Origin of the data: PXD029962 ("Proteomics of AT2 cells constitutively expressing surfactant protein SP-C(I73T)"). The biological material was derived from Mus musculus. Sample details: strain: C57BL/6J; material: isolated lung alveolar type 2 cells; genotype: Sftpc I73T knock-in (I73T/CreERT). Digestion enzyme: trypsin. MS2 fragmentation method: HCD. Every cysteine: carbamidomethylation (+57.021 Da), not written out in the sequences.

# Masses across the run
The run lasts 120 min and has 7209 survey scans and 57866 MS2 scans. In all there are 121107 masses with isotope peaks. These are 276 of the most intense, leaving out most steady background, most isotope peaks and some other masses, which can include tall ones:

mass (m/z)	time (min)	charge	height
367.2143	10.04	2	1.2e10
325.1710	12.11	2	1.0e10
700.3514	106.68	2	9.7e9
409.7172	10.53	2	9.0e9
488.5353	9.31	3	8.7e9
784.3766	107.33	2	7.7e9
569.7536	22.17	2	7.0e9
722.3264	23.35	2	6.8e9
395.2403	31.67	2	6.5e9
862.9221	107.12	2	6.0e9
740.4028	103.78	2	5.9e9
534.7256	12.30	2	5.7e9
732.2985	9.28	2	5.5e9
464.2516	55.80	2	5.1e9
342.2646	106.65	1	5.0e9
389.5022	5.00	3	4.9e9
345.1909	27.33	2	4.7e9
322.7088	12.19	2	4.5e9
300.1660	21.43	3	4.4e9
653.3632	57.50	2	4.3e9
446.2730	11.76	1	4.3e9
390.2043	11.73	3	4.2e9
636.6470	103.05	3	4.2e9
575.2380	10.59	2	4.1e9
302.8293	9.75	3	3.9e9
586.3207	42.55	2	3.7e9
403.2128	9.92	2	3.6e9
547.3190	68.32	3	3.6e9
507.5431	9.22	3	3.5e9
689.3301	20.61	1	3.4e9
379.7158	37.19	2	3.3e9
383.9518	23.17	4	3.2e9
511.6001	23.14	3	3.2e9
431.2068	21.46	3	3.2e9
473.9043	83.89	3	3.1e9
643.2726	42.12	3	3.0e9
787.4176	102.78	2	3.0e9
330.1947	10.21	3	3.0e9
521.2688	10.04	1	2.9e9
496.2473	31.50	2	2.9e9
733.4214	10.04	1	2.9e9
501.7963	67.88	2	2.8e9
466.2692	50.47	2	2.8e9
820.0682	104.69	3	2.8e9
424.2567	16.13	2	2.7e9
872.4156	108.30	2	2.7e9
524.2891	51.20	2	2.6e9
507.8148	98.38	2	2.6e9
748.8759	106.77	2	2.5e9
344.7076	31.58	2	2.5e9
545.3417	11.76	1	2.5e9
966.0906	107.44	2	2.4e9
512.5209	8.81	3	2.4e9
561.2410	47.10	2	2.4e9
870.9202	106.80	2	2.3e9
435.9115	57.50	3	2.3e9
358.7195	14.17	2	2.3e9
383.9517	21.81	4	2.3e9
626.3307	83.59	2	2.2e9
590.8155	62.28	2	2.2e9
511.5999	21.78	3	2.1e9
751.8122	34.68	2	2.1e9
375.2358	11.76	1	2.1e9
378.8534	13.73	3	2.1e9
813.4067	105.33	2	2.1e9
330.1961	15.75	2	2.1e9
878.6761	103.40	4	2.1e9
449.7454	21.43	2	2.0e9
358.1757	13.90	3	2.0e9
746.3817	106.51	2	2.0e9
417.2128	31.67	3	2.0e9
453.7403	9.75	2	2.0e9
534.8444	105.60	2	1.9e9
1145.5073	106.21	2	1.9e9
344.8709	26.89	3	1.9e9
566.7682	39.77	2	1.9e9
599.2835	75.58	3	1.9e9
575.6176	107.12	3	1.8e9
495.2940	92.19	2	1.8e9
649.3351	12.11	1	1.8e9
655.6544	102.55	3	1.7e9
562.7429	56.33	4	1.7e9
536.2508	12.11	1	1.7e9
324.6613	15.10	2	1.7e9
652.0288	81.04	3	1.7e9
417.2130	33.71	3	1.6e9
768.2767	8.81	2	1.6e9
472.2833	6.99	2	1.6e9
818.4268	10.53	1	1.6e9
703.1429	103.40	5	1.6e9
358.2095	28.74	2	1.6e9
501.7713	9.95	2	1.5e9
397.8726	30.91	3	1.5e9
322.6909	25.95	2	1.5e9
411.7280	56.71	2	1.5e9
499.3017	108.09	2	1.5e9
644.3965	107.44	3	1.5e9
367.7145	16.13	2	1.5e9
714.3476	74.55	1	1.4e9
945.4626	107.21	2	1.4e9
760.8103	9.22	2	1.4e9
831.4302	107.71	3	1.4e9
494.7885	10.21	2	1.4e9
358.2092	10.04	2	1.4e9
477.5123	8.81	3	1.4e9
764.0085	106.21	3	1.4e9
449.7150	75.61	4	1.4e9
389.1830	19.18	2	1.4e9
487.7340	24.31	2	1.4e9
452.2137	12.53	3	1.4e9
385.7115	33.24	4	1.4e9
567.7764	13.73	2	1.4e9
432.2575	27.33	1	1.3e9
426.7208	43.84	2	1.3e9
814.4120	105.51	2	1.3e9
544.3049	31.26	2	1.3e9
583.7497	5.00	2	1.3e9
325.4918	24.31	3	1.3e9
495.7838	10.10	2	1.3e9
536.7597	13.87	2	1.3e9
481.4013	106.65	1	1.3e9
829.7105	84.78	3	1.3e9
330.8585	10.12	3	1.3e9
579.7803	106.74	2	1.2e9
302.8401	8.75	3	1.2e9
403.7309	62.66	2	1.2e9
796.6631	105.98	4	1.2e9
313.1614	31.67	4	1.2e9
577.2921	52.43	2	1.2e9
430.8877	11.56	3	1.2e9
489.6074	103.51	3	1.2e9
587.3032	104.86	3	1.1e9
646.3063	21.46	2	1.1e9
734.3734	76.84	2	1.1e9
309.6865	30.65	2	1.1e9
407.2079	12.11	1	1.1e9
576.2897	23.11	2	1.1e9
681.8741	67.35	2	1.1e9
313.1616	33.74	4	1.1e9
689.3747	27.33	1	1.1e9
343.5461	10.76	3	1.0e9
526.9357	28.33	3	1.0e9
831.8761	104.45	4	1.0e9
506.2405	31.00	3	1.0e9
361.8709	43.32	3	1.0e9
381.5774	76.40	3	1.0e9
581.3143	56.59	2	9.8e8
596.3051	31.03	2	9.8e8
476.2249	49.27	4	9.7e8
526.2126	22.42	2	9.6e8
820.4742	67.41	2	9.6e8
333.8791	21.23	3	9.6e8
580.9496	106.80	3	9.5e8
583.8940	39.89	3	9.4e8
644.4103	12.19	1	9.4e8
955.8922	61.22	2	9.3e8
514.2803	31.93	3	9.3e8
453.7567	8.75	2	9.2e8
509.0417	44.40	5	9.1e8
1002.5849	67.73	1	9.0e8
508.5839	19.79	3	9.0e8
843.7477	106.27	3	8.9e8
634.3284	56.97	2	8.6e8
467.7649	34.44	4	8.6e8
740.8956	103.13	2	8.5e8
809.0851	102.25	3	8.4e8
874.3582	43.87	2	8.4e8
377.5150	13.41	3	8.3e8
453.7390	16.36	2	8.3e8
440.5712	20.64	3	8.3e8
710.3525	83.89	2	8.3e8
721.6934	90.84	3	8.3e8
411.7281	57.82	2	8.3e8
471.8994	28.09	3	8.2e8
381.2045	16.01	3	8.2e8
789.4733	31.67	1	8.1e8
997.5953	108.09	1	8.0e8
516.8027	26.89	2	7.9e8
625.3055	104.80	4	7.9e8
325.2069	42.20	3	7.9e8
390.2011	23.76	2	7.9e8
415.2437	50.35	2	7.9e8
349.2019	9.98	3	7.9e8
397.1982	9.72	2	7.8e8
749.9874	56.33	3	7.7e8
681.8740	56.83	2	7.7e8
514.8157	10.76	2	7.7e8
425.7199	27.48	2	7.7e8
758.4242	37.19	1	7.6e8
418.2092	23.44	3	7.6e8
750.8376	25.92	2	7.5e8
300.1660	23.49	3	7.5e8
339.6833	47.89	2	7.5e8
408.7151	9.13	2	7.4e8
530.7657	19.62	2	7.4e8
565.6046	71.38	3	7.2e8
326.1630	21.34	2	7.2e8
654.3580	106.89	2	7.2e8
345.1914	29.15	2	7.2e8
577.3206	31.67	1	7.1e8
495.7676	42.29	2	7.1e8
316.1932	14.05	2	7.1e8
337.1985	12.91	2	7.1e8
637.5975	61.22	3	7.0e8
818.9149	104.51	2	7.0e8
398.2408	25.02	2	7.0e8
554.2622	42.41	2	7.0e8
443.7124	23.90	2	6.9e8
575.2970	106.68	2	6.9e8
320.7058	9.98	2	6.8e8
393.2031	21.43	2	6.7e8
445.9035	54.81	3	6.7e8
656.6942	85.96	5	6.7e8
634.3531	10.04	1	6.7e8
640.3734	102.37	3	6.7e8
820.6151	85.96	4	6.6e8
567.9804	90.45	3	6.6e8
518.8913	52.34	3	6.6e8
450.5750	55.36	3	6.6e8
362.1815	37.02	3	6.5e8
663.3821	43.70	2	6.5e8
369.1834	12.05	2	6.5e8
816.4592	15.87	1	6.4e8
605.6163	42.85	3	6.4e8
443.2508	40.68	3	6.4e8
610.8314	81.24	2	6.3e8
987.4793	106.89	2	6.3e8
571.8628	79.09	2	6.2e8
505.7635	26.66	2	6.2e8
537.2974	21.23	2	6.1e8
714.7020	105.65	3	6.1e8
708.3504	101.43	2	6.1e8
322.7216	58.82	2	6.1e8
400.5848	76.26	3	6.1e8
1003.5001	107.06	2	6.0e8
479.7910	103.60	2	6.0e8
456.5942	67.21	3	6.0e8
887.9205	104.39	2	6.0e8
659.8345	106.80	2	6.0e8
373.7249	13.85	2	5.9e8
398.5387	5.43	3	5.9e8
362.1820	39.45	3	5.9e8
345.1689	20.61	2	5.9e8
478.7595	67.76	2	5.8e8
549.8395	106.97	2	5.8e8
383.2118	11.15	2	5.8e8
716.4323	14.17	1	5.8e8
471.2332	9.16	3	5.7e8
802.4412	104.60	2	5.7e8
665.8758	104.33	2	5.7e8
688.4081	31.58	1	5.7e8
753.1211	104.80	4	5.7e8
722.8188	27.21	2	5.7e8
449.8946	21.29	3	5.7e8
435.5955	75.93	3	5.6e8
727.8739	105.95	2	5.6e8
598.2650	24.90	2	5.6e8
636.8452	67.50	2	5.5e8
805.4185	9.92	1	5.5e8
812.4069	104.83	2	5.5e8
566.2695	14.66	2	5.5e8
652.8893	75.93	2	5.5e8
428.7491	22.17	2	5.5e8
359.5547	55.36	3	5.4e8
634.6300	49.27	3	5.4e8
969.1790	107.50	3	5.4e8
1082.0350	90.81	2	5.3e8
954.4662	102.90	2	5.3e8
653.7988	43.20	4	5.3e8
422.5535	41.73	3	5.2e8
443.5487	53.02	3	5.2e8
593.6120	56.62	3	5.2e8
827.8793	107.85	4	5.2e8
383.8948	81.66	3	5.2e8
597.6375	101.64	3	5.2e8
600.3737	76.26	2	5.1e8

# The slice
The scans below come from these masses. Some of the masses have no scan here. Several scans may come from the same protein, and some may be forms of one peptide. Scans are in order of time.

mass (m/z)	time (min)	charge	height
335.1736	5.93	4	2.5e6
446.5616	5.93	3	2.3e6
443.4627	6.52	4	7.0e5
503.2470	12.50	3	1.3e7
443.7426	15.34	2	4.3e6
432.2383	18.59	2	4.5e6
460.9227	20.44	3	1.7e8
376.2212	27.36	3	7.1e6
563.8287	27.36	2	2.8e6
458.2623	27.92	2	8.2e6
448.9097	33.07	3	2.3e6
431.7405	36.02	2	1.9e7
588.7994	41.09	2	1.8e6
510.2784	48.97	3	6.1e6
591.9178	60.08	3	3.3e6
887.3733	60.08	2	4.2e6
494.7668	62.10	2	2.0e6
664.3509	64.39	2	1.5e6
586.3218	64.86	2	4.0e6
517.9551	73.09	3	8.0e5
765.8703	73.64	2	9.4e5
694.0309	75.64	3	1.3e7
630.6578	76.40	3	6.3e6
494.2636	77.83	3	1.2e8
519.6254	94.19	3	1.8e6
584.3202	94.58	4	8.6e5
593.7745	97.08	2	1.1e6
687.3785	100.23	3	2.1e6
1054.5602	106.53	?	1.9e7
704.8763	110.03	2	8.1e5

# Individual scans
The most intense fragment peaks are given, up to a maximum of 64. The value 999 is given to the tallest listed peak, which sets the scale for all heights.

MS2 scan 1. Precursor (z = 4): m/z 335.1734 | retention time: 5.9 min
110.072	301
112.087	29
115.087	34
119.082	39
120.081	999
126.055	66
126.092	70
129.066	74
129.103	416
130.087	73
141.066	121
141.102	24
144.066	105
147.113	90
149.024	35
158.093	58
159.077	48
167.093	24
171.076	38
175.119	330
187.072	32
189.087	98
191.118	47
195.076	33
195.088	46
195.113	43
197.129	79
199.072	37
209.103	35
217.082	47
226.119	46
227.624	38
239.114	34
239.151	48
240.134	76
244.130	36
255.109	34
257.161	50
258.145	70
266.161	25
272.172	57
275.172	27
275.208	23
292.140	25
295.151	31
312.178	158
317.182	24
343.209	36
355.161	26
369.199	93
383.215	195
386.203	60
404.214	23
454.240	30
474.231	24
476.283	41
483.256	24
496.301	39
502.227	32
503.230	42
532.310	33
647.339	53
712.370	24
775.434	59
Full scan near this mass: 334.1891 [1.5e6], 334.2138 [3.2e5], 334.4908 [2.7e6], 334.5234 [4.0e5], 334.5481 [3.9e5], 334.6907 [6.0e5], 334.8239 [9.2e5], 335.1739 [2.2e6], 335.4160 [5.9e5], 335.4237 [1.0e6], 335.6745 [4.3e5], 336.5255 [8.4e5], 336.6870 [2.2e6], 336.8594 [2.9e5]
Explained peaks:
immonium F	120.081
y_1-H2O	129.103
y_1-NH3	130.087
y_1	147.113
a_2	191.118
y_2-H2O	257.161
y_2-NH3	258.145
y_2	275.172
y_3-H2O	386.203
y_3	404.214
y_4	532.310
y_5	647.339
y_6	775.434
Putative peptide: FADTQKDKEQK, 99%
Protein: CUGBP Elav-like family member 1 (Celf1, P28659)

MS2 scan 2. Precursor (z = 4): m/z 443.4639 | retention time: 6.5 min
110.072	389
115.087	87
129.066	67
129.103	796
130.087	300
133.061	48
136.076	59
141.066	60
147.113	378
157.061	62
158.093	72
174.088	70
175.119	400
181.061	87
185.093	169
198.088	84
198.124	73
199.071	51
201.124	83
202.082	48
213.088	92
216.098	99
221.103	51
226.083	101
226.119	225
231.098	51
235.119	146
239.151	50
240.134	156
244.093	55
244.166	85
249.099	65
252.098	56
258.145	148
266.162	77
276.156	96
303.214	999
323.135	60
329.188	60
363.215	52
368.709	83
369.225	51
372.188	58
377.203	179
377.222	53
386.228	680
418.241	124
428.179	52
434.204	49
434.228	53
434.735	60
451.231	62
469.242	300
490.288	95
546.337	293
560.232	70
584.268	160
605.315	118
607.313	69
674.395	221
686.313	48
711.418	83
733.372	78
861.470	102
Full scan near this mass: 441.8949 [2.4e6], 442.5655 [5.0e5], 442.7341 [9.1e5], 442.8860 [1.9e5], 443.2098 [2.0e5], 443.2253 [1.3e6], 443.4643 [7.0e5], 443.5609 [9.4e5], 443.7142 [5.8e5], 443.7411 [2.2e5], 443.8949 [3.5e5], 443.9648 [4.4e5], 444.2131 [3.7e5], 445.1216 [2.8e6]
Explained peaks:
immonium H	110.072
y_1-H2O	129.103
y_1-NH3	130.087
y_1	147.113
b_2-H2O	198.088
b_2-NH3	199.071
b_2	216.098
b_4-H2O	428.179
b_5	560.232
y_6	711.418
Putative peptide: QSTENADQDAPHKTTK, 90%
Protein: Protein O-mannosyl-transferase TMTC3 (Tmtc3, Q8BRH0)

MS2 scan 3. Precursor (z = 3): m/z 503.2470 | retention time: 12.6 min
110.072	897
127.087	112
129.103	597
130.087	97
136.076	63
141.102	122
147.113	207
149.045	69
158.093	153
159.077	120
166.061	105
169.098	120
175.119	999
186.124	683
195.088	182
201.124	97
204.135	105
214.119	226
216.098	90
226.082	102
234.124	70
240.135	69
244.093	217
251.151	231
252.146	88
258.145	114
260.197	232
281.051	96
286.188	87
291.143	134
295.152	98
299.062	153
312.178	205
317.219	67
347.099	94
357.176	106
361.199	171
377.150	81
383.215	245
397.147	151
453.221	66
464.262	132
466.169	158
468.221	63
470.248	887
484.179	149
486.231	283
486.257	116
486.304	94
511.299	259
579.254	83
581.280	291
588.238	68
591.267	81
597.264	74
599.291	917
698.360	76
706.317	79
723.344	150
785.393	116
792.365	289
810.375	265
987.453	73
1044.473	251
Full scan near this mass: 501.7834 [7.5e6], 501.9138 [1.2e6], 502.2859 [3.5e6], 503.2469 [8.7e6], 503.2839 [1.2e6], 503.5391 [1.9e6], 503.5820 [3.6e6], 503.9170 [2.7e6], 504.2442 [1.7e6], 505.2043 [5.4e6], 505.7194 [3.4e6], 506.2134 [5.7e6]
Explained peaks:
immonium H	110.072
y_1-NH3	158.093
SA internal	159.077
y_1	175.119
a_2	186.124
HG internal	195.088
b_2	214.119
IH internal	251.151
y_5-H2O²⁺	291.143
y_2-NH3	295.152
y_2	312.178
y_3	383.215
HGSD internal	397.147
y_4-NH3	453.221
b_4	464.262
y_4	470.248
y_5-H2O	581.280
y_11²⁺	591.267
y_5	599.291
y_6	698.360
b_7-NH3	706.317
b_7	723.344
y_7	785.393
b_8-H2O	792.365
b_8	810.375
y_9	987.453
y_10	1044.473
Putative peptide: NVIHGSDSVESAHR, 99%
Protein: Nucleoside diphosphate kinase 3 (Nme3, Q9WV85)

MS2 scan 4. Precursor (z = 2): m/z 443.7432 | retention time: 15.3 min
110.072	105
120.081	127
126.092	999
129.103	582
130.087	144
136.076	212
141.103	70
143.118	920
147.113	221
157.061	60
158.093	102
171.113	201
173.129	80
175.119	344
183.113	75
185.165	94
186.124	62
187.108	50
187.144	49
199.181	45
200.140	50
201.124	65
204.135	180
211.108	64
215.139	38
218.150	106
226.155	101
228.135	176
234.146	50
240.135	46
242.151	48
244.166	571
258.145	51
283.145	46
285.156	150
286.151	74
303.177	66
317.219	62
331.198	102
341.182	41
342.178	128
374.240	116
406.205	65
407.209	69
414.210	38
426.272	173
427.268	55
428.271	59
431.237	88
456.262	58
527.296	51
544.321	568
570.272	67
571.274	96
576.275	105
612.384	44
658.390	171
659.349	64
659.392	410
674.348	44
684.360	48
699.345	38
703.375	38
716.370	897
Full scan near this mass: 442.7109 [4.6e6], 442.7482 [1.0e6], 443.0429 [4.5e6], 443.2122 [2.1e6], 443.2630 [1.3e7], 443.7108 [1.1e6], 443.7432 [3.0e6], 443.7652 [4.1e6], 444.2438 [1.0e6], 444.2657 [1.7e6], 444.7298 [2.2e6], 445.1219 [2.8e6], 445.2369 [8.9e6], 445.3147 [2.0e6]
Explained peaks:
a_2	143.118
y_1-NH3	158.093
b_2	171.113
y_1	175.119
a_3	200.140
b_3	228.135
y_2-NH3	286.151
y_2	303.177
y_3-NH3	414.210
y_3	431.237
y_4-NH3	527.296
y_4	544.321
y_5	659.349
y_6-NH3	699.345
y_6	716.370
Putative peptide: AVGDLQQR, 99%
Protein: Envoplakin (Evpl, Q9D952)

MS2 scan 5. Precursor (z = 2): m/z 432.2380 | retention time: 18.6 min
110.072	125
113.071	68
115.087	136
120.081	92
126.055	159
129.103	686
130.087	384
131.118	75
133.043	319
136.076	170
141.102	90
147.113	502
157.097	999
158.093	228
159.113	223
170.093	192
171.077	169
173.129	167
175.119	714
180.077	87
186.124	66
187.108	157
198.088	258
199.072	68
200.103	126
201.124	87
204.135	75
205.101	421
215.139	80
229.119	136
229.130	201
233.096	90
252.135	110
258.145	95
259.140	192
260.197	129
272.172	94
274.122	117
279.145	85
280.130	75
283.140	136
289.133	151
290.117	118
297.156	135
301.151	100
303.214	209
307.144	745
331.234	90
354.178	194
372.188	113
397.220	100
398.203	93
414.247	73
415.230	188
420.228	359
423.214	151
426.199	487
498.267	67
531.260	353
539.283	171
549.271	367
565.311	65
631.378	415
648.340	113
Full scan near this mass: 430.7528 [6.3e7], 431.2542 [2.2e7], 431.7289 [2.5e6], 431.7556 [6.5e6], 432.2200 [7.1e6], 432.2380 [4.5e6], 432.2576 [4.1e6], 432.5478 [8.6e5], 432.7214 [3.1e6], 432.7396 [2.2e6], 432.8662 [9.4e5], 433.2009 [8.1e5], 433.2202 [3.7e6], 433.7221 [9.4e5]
Explained peaks:
y_1-H2O	129.103
y_1-NH3	130.087
y_1	147.113
a_2	205.101
b_2	233.096
y_2	260.197
y_3	331.234
y_6	631.378
Putative peptide: TMAQTAIK, 35% / another sequence or form, 65%
Protein: CUGBP Elav-like family member 1 (Celf1, P28659), if the peptide is right

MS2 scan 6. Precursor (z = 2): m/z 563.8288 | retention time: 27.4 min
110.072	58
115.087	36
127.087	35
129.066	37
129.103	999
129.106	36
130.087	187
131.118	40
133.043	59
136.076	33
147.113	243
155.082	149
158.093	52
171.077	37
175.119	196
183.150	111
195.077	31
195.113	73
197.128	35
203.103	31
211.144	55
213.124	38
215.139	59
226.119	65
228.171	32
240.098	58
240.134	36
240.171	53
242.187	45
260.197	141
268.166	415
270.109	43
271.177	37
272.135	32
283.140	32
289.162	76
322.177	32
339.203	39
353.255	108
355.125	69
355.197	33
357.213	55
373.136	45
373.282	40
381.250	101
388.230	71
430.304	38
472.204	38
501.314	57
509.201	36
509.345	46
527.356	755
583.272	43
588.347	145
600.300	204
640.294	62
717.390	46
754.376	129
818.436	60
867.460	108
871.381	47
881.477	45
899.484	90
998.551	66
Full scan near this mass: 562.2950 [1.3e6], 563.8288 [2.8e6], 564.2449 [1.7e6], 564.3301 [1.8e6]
Explained peaks:
y_1-H2O	129.103
y_1-NH3	130.087
y_1	147.113
b_2-NH3	211.144
b_2	228.171
y_2-H2O	242.187
y_2	260.197
PGL internal	268.166
DPG internal	270.109
b_3-H2O	339.203
EQD-H2O internal	355.125
b_3	357.213
EQD internal	373.136
y_3	373.282
PGLL internal	381.250
y_4	430.304
VEQD internal	472.204
y_5	527.356
b_5-NH3	583.272
b_5	600.300
b_7	754.376
b_8	867.460
y_8-H2O	881.477
y_8	899.484
y_9	998.551
Putative peptide: KVEQDPGLLK, 99%
Protein: Envoplakin (Evpl, Q9D952)

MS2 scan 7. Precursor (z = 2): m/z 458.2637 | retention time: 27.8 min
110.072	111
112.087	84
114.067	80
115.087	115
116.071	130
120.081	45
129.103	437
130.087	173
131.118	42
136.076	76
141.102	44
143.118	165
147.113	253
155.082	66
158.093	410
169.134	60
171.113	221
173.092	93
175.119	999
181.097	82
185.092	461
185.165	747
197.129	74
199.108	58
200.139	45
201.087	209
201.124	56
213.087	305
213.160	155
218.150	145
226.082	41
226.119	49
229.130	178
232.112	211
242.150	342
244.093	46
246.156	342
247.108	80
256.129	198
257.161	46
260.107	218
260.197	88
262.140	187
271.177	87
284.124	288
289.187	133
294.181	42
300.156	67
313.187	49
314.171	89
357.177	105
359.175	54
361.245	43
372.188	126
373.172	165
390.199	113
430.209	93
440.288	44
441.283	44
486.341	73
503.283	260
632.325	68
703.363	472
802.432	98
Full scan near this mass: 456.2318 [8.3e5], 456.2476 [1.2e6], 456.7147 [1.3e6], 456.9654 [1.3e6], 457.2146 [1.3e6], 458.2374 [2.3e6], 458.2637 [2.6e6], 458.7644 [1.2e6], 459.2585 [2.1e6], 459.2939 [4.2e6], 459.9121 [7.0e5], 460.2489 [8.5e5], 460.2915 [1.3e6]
Explained peaks:
y_1-H2O	129.103
y_1-NH3	130.087
y_1	147.113
a_2	185.165
b_2	213.160
y_2	262.140
VAE internal	300.156
AEL internal	314.171
LQD internal	357.177
y_3-H2O	372.188
y_3-NH3	373.172
y_3	390.199
y_4	503.283
y_5	632.325
y_6	703.363
y_7	802.432
Putative peptide: IVAELQDK, 99%
Protein: von Willebrand factor A domain-containing protein 5A (Vwa5a, Q99KC8)

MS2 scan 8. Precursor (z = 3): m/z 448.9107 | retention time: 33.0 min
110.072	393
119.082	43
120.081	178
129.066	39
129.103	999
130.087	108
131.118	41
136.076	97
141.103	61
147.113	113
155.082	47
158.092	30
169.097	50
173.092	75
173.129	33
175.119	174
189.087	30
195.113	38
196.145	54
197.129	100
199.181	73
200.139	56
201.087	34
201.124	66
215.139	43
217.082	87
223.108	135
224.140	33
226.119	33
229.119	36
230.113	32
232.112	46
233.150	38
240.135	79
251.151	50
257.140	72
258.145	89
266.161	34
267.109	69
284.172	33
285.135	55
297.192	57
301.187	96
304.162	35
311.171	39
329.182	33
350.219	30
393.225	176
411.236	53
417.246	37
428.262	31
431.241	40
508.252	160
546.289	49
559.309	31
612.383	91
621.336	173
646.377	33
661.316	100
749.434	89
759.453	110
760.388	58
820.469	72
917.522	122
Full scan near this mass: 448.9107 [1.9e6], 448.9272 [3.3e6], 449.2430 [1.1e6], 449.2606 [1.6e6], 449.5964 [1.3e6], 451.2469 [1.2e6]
Explained peaks:
y_1-NH3	158.092
y_1	175.119
b_2-H2O	224.140
a_3	301.187
y_2	304.162
b_3-H2O	311.171
b_3	329.182
y_3	417.246
y_4	546.289
y_5	661.316
y_6	760.388
Putative peptide: QLSQKVDELER, 90%
Protein: Outer dense fiber protein 2 (Odf2, A3KGV1)
Looks chimeric with: VKAEPAKIDAFR (3+, m/z 448.93): y_3 393.225, y_4 508.252, y_5 621.336, y_6 749.434, y_7 820.469, y_8 917.522

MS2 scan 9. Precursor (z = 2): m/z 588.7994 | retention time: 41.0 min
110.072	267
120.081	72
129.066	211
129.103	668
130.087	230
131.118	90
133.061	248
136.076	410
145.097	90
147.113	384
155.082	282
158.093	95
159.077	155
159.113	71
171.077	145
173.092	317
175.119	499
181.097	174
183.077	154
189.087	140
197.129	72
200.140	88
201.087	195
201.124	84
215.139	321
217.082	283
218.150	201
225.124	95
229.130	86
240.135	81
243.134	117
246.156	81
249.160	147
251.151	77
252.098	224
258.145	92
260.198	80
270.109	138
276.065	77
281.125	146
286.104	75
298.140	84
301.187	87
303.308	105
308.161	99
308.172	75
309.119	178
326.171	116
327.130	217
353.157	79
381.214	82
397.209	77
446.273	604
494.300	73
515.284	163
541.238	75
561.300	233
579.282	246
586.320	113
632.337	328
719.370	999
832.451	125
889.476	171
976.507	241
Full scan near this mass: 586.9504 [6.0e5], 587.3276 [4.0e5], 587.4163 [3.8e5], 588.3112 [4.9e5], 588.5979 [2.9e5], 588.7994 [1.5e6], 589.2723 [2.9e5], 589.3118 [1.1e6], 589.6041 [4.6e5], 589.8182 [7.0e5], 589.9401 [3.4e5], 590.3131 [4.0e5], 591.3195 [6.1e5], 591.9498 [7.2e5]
Explained peaks:
y_1-NH3	158.093
a_2	173.092
y_1	175.119
b_2-H2O	183.077
b_2	201.087
y_2-NH3	229.130
SGL-H2O internal	240.135
y_2	246.156
SGL internal	258.145
b_3-H2O	270.109
y_6-NH3²⁺	308.161
b_4-H2O	327.130
y_4	446.273
y_5	561.300
y_6	632.337
y_7	719.370
y_8	832.451
y_9	889.476
y_10	976.507
Putative peptide: EASGLSADSLAR, 99%
Protein: Epithelial splicing regulatory protein 2 (Esrp2, Q8K0G8)

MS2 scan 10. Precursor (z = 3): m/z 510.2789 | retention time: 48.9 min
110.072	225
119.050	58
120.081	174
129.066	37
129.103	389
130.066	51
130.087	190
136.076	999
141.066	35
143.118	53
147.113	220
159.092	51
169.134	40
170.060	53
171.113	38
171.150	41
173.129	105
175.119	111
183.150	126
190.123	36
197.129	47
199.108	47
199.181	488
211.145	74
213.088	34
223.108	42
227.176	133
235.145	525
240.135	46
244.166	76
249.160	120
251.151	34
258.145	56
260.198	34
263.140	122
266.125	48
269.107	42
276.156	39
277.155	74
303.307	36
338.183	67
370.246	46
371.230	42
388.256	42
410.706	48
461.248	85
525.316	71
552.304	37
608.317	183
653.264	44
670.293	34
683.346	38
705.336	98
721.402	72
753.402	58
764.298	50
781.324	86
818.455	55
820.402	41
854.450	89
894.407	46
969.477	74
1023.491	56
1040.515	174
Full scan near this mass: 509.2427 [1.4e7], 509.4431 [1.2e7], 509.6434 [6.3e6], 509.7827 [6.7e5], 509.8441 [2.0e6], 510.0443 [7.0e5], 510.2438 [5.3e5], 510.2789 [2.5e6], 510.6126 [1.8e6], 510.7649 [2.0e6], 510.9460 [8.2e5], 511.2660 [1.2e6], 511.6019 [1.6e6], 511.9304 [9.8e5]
Explained peaks:
immonium H	110.072
y_1-H2O	129.103
y_1-NH3	130.087
immonium Y	136.076
VA-CO internal	143.118
y_1	147.113
VA internal	171.113
a_2	199.181
b_2	227.176
YV-CO internal	235.145
LY-CO internal	249.160
y_2	260.198
YV internal	263.140
HQ internal	266.125
LY internal	277.155
y_3-H2O	370.246
y_3-NH3	371.230
y_3	388.256
y_4	525.316
b_12-NH3²⁺	683.346
y_6	753.402
y_7	854.450
y_8	969.477
y_9-NH3	1023.491
y_9	1040.515
Putative peptide: LLYVADTNNHQIK, 99%
Protein: NHL repeat-containing protein 2 (Nhlrc2, Q8BZW8)

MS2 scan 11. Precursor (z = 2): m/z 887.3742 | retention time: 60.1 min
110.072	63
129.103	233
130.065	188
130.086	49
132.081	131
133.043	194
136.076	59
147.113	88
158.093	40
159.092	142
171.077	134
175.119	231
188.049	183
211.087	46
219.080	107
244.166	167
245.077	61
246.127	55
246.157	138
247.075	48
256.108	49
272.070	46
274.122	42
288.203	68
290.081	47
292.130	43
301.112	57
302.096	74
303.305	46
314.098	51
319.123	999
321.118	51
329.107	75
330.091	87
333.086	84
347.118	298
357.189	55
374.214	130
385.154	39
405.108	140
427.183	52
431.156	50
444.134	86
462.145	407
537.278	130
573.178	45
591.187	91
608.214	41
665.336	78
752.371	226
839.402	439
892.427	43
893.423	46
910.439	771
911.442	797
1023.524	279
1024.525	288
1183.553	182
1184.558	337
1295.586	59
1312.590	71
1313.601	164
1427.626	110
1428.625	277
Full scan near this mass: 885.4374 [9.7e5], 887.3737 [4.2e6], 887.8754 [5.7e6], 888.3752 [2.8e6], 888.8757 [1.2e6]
Explained peaks:
a_1	133.043
immonium Y	136.076
y_1-NH3	158.093
immonium W	159.092
y_1	175.119
DE internal	245.077
CI-CO internal	246.127
y_2	246.157
EC-H2O internal	272.070
CI internal	274.122
EC internal	290.081
QY internal	292.130
a_2	319.123
b_2-H2O	329.107
b_2	347.118
y_3-NH3	357.189
y_3	374.214
DEC internal	405.108
WDE internal	431.156
b_3-H2O	444.134
b_3	462.145
y_4	537.278
b_4-H2O	573.178
b_4	591.187
y_5	665.336
y_6	752.371
y_7	839.402
y_8-H2O	892.427
y_8-H2O 13C	893.423
y_8	910.439
y_8 13C	911.442
y_9	1023.524
y_9 13C	1024.525
y_10	1183.553
y_11	1312.590
y_12	1427.626
Putative peptide: CWDECIASSQYQAR, 99%
Protein: Xanthine dehydrogenase/oxidase (Xdh, Q00519)

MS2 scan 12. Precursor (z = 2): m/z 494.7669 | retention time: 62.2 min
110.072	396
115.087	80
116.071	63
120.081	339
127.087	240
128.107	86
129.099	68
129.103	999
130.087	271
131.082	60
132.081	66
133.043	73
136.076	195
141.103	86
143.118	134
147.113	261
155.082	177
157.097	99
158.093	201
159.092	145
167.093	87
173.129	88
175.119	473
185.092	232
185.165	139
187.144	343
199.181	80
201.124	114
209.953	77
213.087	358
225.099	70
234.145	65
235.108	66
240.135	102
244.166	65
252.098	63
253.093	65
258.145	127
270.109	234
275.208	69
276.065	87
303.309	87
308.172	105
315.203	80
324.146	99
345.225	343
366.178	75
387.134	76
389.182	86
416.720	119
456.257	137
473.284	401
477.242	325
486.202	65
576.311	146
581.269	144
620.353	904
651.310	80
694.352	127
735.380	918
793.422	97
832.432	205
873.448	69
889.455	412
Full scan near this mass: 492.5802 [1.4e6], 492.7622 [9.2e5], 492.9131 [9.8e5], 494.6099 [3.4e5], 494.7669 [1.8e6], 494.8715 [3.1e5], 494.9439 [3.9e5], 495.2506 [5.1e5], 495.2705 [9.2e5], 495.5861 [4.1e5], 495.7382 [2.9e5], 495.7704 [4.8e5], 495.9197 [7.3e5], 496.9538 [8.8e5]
Explained peaks:
immonium F	120.081
GP-CO internal	127.087
a_2	129.103
GP internal	155.082
b_2	157.097
y_1-NH3	158.093
y_1	175.119
PD-CO internal	185.092
PD internal	213.087
GPD internal	270.109
y_3	345.225
y_7²⁺	416.720
y_4-NH3	456.257
y_4	473.284
y_5	620.353
y_6	735.380
y_7	832.432
y_8	889.455
Putative peptide: VGPDFQGLR, 99%
Protein: Protein-glucosylgalactosylhydroxylysine glucosidase (Pgghg, Q8BP56)
Looks chimeric with: SQIHDIVLVGGSTR (3+, m/z 494.61): y_5 477.242, y_6 576.311, b_5 581.269, b_6 694.352, b_7 793.422

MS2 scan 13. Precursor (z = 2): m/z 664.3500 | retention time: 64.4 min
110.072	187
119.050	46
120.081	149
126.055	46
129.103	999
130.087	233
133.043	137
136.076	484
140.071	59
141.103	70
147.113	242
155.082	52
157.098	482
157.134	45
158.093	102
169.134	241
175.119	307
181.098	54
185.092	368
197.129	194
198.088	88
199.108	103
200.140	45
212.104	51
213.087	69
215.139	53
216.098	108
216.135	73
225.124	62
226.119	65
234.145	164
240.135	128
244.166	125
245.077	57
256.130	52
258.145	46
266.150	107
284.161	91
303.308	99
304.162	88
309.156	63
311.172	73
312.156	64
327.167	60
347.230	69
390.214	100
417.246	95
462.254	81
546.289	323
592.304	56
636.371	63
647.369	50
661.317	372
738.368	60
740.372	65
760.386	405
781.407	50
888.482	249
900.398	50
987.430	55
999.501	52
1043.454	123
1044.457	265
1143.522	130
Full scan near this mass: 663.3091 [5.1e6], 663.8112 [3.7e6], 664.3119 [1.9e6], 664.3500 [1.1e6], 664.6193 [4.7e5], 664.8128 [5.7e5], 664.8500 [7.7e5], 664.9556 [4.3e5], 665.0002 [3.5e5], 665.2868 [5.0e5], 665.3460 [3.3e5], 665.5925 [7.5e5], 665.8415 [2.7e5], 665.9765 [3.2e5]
Relative to scan 8, this peptide measures about 17.02 Da lighter. Recurring here: that scan's y_1, y_2, y_3, y_4, y_5 and y_6. Shifted by that mass: scan 8's b_3 to 312.156.
Explained peaks:
y_1-NH3	158.093
y_1	175.119
a_2	197.129
b_2	225.124
a_3	284.161
y_2	304.162
b_3	312.156
y_3	417.246
y_4	546.289
y_5	661.317
y_6	760.386
y_7	888.482
Putative peptide: (-17.03)-QLSQKVDELER, 99%
Protein: Outer dense fiber protein 2 (Odf2, A3KGV1)

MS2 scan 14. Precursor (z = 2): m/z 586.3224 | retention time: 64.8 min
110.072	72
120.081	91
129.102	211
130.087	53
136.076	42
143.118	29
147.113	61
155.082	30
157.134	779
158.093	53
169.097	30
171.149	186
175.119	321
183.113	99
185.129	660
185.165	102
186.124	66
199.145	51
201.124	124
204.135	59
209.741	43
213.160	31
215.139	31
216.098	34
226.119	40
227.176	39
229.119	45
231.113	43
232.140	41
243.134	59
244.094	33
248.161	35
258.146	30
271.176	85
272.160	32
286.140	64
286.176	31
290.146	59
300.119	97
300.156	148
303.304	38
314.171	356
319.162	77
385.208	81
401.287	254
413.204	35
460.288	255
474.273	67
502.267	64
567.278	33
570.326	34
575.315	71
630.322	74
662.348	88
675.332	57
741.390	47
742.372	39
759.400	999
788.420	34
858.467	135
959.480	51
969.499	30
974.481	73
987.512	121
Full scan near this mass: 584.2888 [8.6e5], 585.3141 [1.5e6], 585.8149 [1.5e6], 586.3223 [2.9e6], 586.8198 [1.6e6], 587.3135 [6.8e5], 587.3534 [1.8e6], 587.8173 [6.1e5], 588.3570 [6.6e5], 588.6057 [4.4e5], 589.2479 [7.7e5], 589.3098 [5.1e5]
Explained peaks:
a_2	157.134
y_1-NH3	158.093
y_1	175.119
b_2	185.129
EV-CO internal	201.124
IT internal	215.139
EV internal	229.119
LE internal	243.134
a_3	286.176
PSD internal	300.119
b_3	314.171
EVPS internal	413.204
y_4	460.288
y_5	575.315
y_6	662.348
y_7-H2O	741.390
y_7-NH3	742.372
y_7	759.400
y_8	858.467
y_9-H2O	969.499
y_9	987.512
Putative peptide: ALEVPSDITAR, 99%
Protein: Growth factor receptor-bound protein 14 (Grb14, Q9JLM9)

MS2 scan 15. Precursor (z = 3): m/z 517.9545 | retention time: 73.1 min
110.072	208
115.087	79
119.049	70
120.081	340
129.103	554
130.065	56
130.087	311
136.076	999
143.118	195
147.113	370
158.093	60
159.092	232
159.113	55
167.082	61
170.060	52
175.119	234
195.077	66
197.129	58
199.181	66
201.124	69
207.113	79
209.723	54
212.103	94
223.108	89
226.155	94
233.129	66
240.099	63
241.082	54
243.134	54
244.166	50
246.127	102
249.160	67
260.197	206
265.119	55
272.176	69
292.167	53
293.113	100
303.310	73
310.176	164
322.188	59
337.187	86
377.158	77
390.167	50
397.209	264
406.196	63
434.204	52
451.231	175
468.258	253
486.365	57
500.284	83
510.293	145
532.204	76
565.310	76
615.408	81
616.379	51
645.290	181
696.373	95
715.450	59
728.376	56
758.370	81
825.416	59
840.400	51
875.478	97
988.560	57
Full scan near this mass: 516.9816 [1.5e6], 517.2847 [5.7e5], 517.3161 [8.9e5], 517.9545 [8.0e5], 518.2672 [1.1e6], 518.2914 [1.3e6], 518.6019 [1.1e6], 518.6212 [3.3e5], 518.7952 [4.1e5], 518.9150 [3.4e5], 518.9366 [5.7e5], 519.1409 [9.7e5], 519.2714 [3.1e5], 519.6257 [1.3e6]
Explained peaks:
y_1-H2O	129.103
y_1-NH3	130.087
immonium Y	136.076
y_1	147.113
immonium W	159.092
IS internal	201.124
PN internal	212.103
b_2	226.155
y_2-H2O	292.167
y_2	310.176
b_3-H2O	322.188
y_3	397.209
b_4-NH3	451.231
b_4	468.258
y_4	510.293
b_5	565.310
y_5	696.373
b_6	728.376
Putative peptide: KPNQPYKWISYK, 90%
Protein: Long-chain-fatty-acid--CoA ligase 5 (Acsl5, Q8JZR0)

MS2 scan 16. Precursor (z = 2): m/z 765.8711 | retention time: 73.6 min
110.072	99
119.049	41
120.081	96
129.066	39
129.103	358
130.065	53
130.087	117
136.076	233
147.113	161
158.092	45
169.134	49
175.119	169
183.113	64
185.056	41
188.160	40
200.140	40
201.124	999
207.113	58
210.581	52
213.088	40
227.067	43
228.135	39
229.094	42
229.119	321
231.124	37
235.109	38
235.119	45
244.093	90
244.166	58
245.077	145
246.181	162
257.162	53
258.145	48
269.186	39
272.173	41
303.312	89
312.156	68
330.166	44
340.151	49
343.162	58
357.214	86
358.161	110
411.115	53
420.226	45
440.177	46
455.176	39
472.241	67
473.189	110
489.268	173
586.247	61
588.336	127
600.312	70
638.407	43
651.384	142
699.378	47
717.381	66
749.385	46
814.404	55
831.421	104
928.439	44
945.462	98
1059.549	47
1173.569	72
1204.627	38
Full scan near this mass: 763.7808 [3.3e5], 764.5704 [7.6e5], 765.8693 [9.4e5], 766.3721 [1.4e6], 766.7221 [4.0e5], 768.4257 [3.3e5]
Explained peaks:
y_1-H2O	129.103
y_1-NH3	130.087
y_1	147.113
LN-CO internal	200.140
a_2	201.124
ED-H2O internal	227.067
LN internal	228.135
NN internal	229.094
b_2	229.119
NE internal	244.093
ED internal	245.077
y_2	246.181
a_3	330.166
b_3-H2O	340.151
DLN internal	343.162
y_3-H2O	357.214
b_3	358.161
b_4-H2O	455.176
y_4-NH3	472.241
b_4	473.189
y_4	489.268
y_5	588.336
y_6	717.381
y_7	831.421
y_8-NH3	928.439
y_8	945.462
y_10	1173.569
Putative peptide: DLEDLNNEVNEVK, 99%
Protein: Dynein, axonemal, heavy chain 6 (Dnah6, E9Q0B6)

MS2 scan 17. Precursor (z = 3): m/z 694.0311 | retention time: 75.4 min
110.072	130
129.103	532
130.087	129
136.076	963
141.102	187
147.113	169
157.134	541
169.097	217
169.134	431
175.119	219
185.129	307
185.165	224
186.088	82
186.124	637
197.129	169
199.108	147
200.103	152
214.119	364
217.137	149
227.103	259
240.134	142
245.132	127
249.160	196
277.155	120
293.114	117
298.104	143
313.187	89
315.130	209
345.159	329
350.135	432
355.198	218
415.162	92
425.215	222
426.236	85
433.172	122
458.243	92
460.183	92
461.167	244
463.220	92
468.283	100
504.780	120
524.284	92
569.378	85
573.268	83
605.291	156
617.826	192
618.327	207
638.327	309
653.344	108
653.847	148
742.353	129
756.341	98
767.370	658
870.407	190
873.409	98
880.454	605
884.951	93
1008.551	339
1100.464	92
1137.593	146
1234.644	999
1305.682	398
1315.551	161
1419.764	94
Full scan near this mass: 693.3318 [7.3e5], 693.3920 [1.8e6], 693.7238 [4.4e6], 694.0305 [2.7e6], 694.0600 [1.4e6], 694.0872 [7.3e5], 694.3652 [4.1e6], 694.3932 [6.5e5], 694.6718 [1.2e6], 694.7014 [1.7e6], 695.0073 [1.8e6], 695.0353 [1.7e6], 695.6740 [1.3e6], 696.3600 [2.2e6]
Explained peaks:
immonium Y	136.076
AP-CO internal	141.102
a_2	157.134
AP internal	169.097
y_1	175.119
b_2	185.129
QG internal	186.088
NV-CO internal	186.124
PE-CO internal	199.108
AQ internal	200.103
NV internal	214.119
PE internal	227.103
YI-CO internal	249.160
YI internal	277.155
EY internal	293.114
b_3	313.187
QGE internal	315.130
GEY internal	350.135
PEK internal	355.198
y_3	425.215
APEK internal	426.236
GEYI internal	463.220
PEKI internal	468.283
y_8²⁺	504.780
y_4	524.284
y_10²⁺	617.826
y_10²⁺ 13C	618.327
y_5	638.327
y_11²⁺	653.344
y_11²⁺ 13C	653.847
y_6	767.370
y_7	880.454
y_8	1008.551
y_9	1137.593
y_10	1234.644
y_11	1305.682
Putative peptide: LAQGEYIAPEKIENVYSR, 99%
Protein: Long-chain-fatty-acid--CoA ligase 5 (Acsl5, Q8JZR0)

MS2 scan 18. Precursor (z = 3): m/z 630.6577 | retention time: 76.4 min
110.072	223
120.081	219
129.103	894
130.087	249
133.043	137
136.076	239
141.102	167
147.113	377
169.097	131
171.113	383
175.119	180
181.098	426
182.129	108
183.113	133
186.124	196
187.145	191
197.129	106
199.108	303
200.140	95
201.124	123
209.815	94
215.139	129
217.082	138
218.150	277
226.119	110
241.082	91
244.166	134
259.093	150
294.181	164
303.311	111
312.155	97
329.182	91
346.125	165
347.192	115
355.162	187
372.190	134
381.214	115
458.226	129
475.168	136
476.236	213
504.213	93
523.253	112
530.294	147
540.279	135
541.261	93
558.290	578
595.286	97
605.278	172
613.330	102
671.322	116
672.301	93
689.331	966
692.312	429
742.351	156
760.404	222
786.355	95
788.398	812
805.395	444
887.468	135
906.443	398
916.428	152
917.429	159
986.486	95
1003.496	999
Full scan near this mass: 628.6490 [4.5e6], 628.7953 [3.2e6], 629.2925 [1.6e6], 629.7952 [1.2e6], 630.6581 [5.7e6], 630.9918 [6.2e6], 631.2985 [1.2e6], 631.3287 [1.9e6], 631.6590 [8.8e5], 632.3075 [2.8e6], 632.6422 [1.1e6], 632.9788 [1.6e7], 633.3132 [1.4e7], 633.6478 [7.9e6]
Explained peaks: no assignments
Putative peptide: not identified

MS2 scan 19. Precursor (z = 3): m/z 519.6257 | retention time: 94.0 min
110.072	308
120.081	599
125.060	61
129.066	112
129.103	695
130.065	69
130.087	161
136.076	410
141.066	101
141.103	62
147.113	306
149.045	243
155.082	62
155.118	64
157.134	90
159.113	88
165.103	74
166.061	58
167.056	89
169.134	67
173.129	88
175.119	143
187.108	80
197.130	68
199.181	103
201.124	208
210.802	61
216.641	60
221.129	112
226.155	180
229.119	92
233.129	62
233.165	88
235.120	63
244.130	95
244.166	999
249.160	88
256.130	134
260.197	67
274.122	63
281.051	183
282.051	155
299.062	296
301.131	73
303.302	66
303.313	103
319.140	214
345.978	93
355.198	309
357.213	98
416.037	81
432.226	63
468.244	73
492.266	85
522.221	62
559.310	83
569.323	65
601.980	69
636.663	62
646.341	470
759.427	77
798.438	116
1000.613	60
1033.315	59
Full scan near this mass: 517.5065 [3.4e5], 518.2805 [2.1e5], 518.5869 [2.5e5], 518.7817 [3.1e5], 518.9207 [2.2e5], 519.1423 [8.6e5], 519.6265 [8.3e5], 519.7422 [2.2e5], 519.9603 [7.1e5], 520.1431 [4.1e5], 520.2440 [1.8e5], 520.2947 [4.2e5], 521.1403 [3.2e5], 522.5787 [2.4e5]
Explained peaks:
y_1-H2O	129.103
y_1-NH3	130.087
y_1	147.113
y_3²⁺	187.108
y_2-H2O	226.155
y_2	244.166
y_3-H2O	355.198
b_3	357.213
y_5	559.310
y_6	646.341
y_7	759.427
b_7	798.438
Putative peptide: IKDLEQAISSVEPK, 99%
Protein: Envoplakin (Evpl, Q9D952)

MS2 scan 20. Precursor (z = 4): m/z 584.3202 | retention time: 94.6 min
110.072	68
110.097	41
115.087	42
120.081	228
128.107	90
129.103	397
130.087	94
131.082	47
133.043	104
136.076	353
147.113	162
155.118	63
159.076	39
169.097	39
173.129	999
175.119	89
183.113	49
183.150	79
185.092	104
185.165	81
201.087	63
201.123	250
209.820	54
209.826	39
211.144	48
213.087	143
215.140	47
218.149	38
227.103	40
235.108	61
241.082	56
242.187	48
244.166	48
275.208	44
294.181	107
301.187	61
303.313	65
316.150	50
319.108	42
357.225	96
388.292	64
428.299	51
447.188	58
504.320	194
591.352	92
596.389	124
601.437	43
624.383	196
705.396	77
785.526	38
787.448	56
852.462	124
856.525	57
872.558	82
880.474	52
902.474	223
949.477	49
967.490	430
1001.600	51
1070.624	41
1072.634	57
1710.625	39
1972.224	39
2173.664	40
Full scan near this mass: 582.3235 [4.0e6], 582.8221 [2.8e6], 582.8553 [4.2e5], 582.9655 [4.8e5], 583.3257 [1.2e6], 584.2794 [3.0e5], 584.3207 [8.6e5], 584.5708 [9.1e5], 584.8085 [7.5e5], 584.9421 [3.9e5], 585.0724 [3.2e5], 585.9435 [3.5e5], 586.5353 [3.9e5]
Explained peaks:
y_1-H2O	129.103
y_1-NH3	130.087
SA-CO internal	131.082
immonium C(cam)	133.043
immonium Y	136.076
y_1	147.113
SA internal	159.076
PA internal	169.097
a_2	173.129
b_2-H2O	183.113
AE internal	201.087
b_2	201.123
AY internal	235.108
LK internal	242.187
y_2	275.208
CSA internal	319.108
b_3	357.225
y_3	388.292
PAYD internal	447.188
a_6	596.389
b_6	624.383
y_7	785.526
b_7	787.448
y_8	872.558
b_8	902.474
y_9	1001.600
y_10	1072.634
Putative peptide: SLRVPAYDLCSAESANLVLKK, 99%
Protein: von Willebrand factor A domain-containing protein 5A (Vwa5a, Q99KC8)
Looks chimeric with: TVDFNSPIFK (2+, m/z 584.31): y_2 294.181, b_3 316.150, y_4 504.320, y_5 591.352, y_6 705.396, y_7 852.462, y_8 967.490

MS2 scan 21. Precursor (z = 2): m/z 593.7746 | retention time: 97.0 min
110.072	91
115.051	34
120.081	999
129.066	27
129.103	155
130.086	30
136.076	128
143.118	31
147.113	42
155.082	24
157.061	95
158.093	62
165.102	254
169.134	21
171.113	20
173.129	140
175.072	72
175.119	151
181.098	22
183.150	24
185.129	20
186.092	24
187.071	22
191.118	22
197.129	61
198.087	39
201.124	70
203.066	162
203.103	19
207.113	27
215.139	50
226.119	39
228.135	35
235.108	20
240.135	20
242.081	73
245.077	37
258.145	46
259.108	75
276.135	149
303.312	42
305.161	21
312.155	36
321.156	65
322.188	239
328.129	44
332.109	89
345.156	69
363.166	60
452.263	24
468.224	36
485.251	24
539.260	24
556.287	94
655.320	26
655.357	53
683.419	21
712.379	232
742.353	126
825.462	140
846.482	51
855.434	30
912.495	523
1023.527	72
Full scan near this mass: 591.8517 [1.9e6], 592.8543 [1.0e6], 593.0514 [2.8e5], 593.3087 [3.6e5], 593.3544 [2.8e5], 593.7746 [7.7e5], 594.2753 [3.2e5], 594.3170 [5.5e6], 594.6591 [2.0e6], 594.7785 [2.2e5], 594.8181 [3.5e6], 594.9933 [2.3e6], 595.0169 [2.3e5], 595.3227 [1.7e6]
Explained peaks:
immonium F	120.081
y_1-NH3	158.093
a_2	175.072
y_1	175.119
b_2	203.066
y_2-NH3	305.161
y_2	322.188
b_3	332.109
y_6-NH3²⁺	363.166
y_5	655.320
y_6	742.353
y_7	855.434
Putative peptide: SDEISFADFR, 99%
Protein: Rab3 GTPase-activating protein catalytic subunit (Rab3gap1, Q80UJ7)

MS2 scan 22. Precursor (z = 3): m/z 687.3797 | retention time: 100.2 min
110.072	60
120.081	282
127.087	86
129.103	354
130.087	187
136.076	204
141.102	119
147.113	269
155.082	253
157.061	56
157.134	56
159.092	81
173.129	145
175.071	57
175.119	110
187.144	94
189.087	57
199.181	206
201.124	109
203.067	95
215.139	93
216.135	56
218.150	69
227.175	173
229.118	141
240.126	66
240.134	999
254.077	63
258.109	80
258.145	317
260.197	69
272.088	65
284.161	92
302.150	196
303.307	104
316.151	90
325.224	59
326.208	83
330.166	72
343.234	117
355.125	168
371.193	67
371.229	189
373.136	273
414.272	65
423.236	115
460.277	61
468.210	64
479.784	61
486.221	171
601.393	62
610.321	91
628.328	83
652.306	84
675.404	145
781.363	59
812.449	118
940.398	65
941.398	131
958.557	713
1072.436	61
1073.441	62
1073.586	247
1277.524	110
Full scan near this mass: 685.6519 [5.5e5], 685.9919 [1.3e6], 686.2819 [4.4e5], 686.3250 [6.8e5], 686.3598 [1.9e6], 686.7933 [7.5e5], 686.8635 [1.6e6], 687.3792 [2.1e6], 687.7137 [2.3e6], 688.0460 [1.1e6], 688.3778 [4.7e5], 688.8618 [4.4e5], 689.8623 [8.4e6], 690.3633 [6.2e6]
Explained peaks:
y_1-H2O	129.103
y_1-NH3	130.087
y_1	147.113
y_2-NH3	201.124
y_2	218.150
b_3-H2O	240.134
b_3	258.145
PSV internal	284.161
IDS internal	316.151
TID internal	330.166
a_4	343.234
PSVS internal	371.193
b_4	371.229
y_4	460.277
y_9²⁺	479.784
PSVSKE internal	628.328
y_6	675.404
y_9	958.557
y_10	1073.586
Putative peptide: GSLLIDSSTIDPSVSKELAK, 90%
Protein: 3-hydroxyisobutyrate dehydrogenase, mitochondrial (Hibadh, Q99L13)

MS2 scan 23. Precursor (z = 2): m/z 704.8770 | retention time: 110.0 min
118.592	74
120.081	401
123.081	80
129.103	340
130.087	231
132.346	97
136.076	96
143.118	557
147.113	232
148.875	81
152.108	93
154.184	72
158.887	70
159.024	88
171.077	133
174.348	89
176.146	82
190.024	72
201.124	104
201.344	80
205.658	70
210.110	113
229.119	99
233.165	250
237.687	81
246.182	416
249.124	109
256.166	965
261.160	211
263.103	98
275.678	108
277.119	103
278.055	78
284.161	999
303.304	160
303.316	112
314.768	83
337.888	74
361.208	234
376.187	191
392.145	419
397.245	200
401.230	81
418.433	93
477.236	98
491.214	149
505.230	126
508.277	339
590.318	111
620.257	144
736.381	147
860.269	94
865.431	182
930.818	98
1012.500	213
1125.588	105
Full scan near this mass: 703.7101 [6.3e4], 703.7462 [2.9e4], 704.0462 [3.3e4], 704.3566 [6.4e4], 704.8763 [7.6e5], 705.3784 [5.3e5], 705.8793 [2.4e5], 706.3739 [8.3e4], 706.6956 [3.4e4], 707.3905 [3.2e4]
Explained peaks:
immonium F	120.081
y_1-H2O	129.103
y_1-NH3	130.087
y_1	147.113
b_2	171.077
DI-CO internal	201.124
DI internal	229.119
LF-CO internal	233.165
y_2	246.182
FE-CO internal	249.124
a_3	256.166
LF internal	261.160
FD internal	263.103
FE internal	277.119
b_3	284.161
y_3	361.208
DIF internal	376.187
FED internal	392.145
b_4	397.245
DIFD internal	491.214
LFED internal	505.230
y_4	508.277
y_7	865.431
y_8	1012.500
y_9	1125.588
Putative peptide: (+42.01)-AGILFEDIFDVK, 99%
Protein: DNA-directed RNA polymerases I, II, and III subunit RPABC3 (Polr2h, Q923G2)

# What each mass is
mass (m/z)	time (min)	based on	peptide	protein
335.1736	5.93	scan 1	FADTQKDKEQK	Celf1
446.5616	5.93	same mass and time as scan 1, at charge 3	FADTQKDKEQK	Celf1
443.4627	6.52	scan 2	QSTENADQDAPHKTTK	Tmtc3
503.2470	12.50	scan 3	NVIHGSDSVESAHR	Nme3
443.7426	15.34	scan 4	AVGDLQQR	Evpl
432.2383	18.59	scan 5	TMAQTAIK (only a guess)	Celf1, if the peptide is right
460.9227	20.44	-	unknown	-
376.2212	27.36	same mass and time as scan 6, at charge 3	KVEQDPGLLK	Evpl
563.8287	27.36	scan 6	KVEQDPGLLK	Evpl
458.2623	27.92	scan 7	IVAELQDK	Vwa5a
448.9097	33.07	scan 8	QLSQKVDELER	Odf2
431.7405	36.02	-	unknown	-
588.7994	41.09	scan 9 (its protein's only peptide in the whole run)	EASGLSADSLAR	Esrp2 (rests on one peptide)
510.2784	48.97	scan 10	LLYVADTNNHQIK	Nhlrc2
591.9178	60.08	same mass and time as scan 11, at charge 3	CWDECIASSQYQAR	Xdh
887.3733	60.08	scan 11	CWDECIASSQYQAR	Xdh
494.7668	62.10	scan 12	VGPDFQGLR	Pgghg
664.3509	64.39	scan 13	(-17.03)-QLSQKVDELER	Odf2
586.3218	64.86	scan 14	ALEVPSDITAR	Grb14
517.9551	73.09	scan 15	KPNQPYKWISYK	Acsl5
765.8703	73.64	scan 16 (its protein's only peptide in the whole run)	DLEDLNNEVNEVK	Dnah6 (rests on one peptide)
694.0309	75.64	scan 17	LAQGEYIAPEKIENVYSR	Acsl5
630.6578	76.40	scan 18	unknown	-
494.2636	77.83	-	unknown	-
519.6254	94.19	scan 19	IKDLEQAISSVEPK	Evpl
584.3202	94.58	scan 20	SLRVPAYDLCSAESANLVLKK	Vwa5a
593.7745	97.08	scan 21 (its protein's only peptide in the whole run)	SDEISFADFR	Rab3gap1 (rests on one peptide)
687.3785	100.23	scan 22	GSLLIDSSTIDPSVSKELAK	Hibadh
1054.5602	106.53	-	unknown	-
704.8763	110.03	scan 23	(+42.01)-AGILFEDIFDVK	Polr2h

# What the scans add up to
- Scans 4, 6 and 19: 3 peptides of Envoplakin (Evpl, Q9D952). These scans cover residues 391-398, 1121-1134 and 1142-1151 of its 2035 residues.
- Scans 7 and 20: 2 peptides of von Willebrand factor A domain-containing protein 5A (Vwa5a, Q99KC8). These scans cover residues 73-80 and 636-656 of its 793 residues.
- Scans 15 and 17: 2 peptides of Long-chain-fatty-acid--CoA ligase 5 (Acsl5, Q8JZR0). These scans cover residues 98-109 and 547-564 of its 683 residues.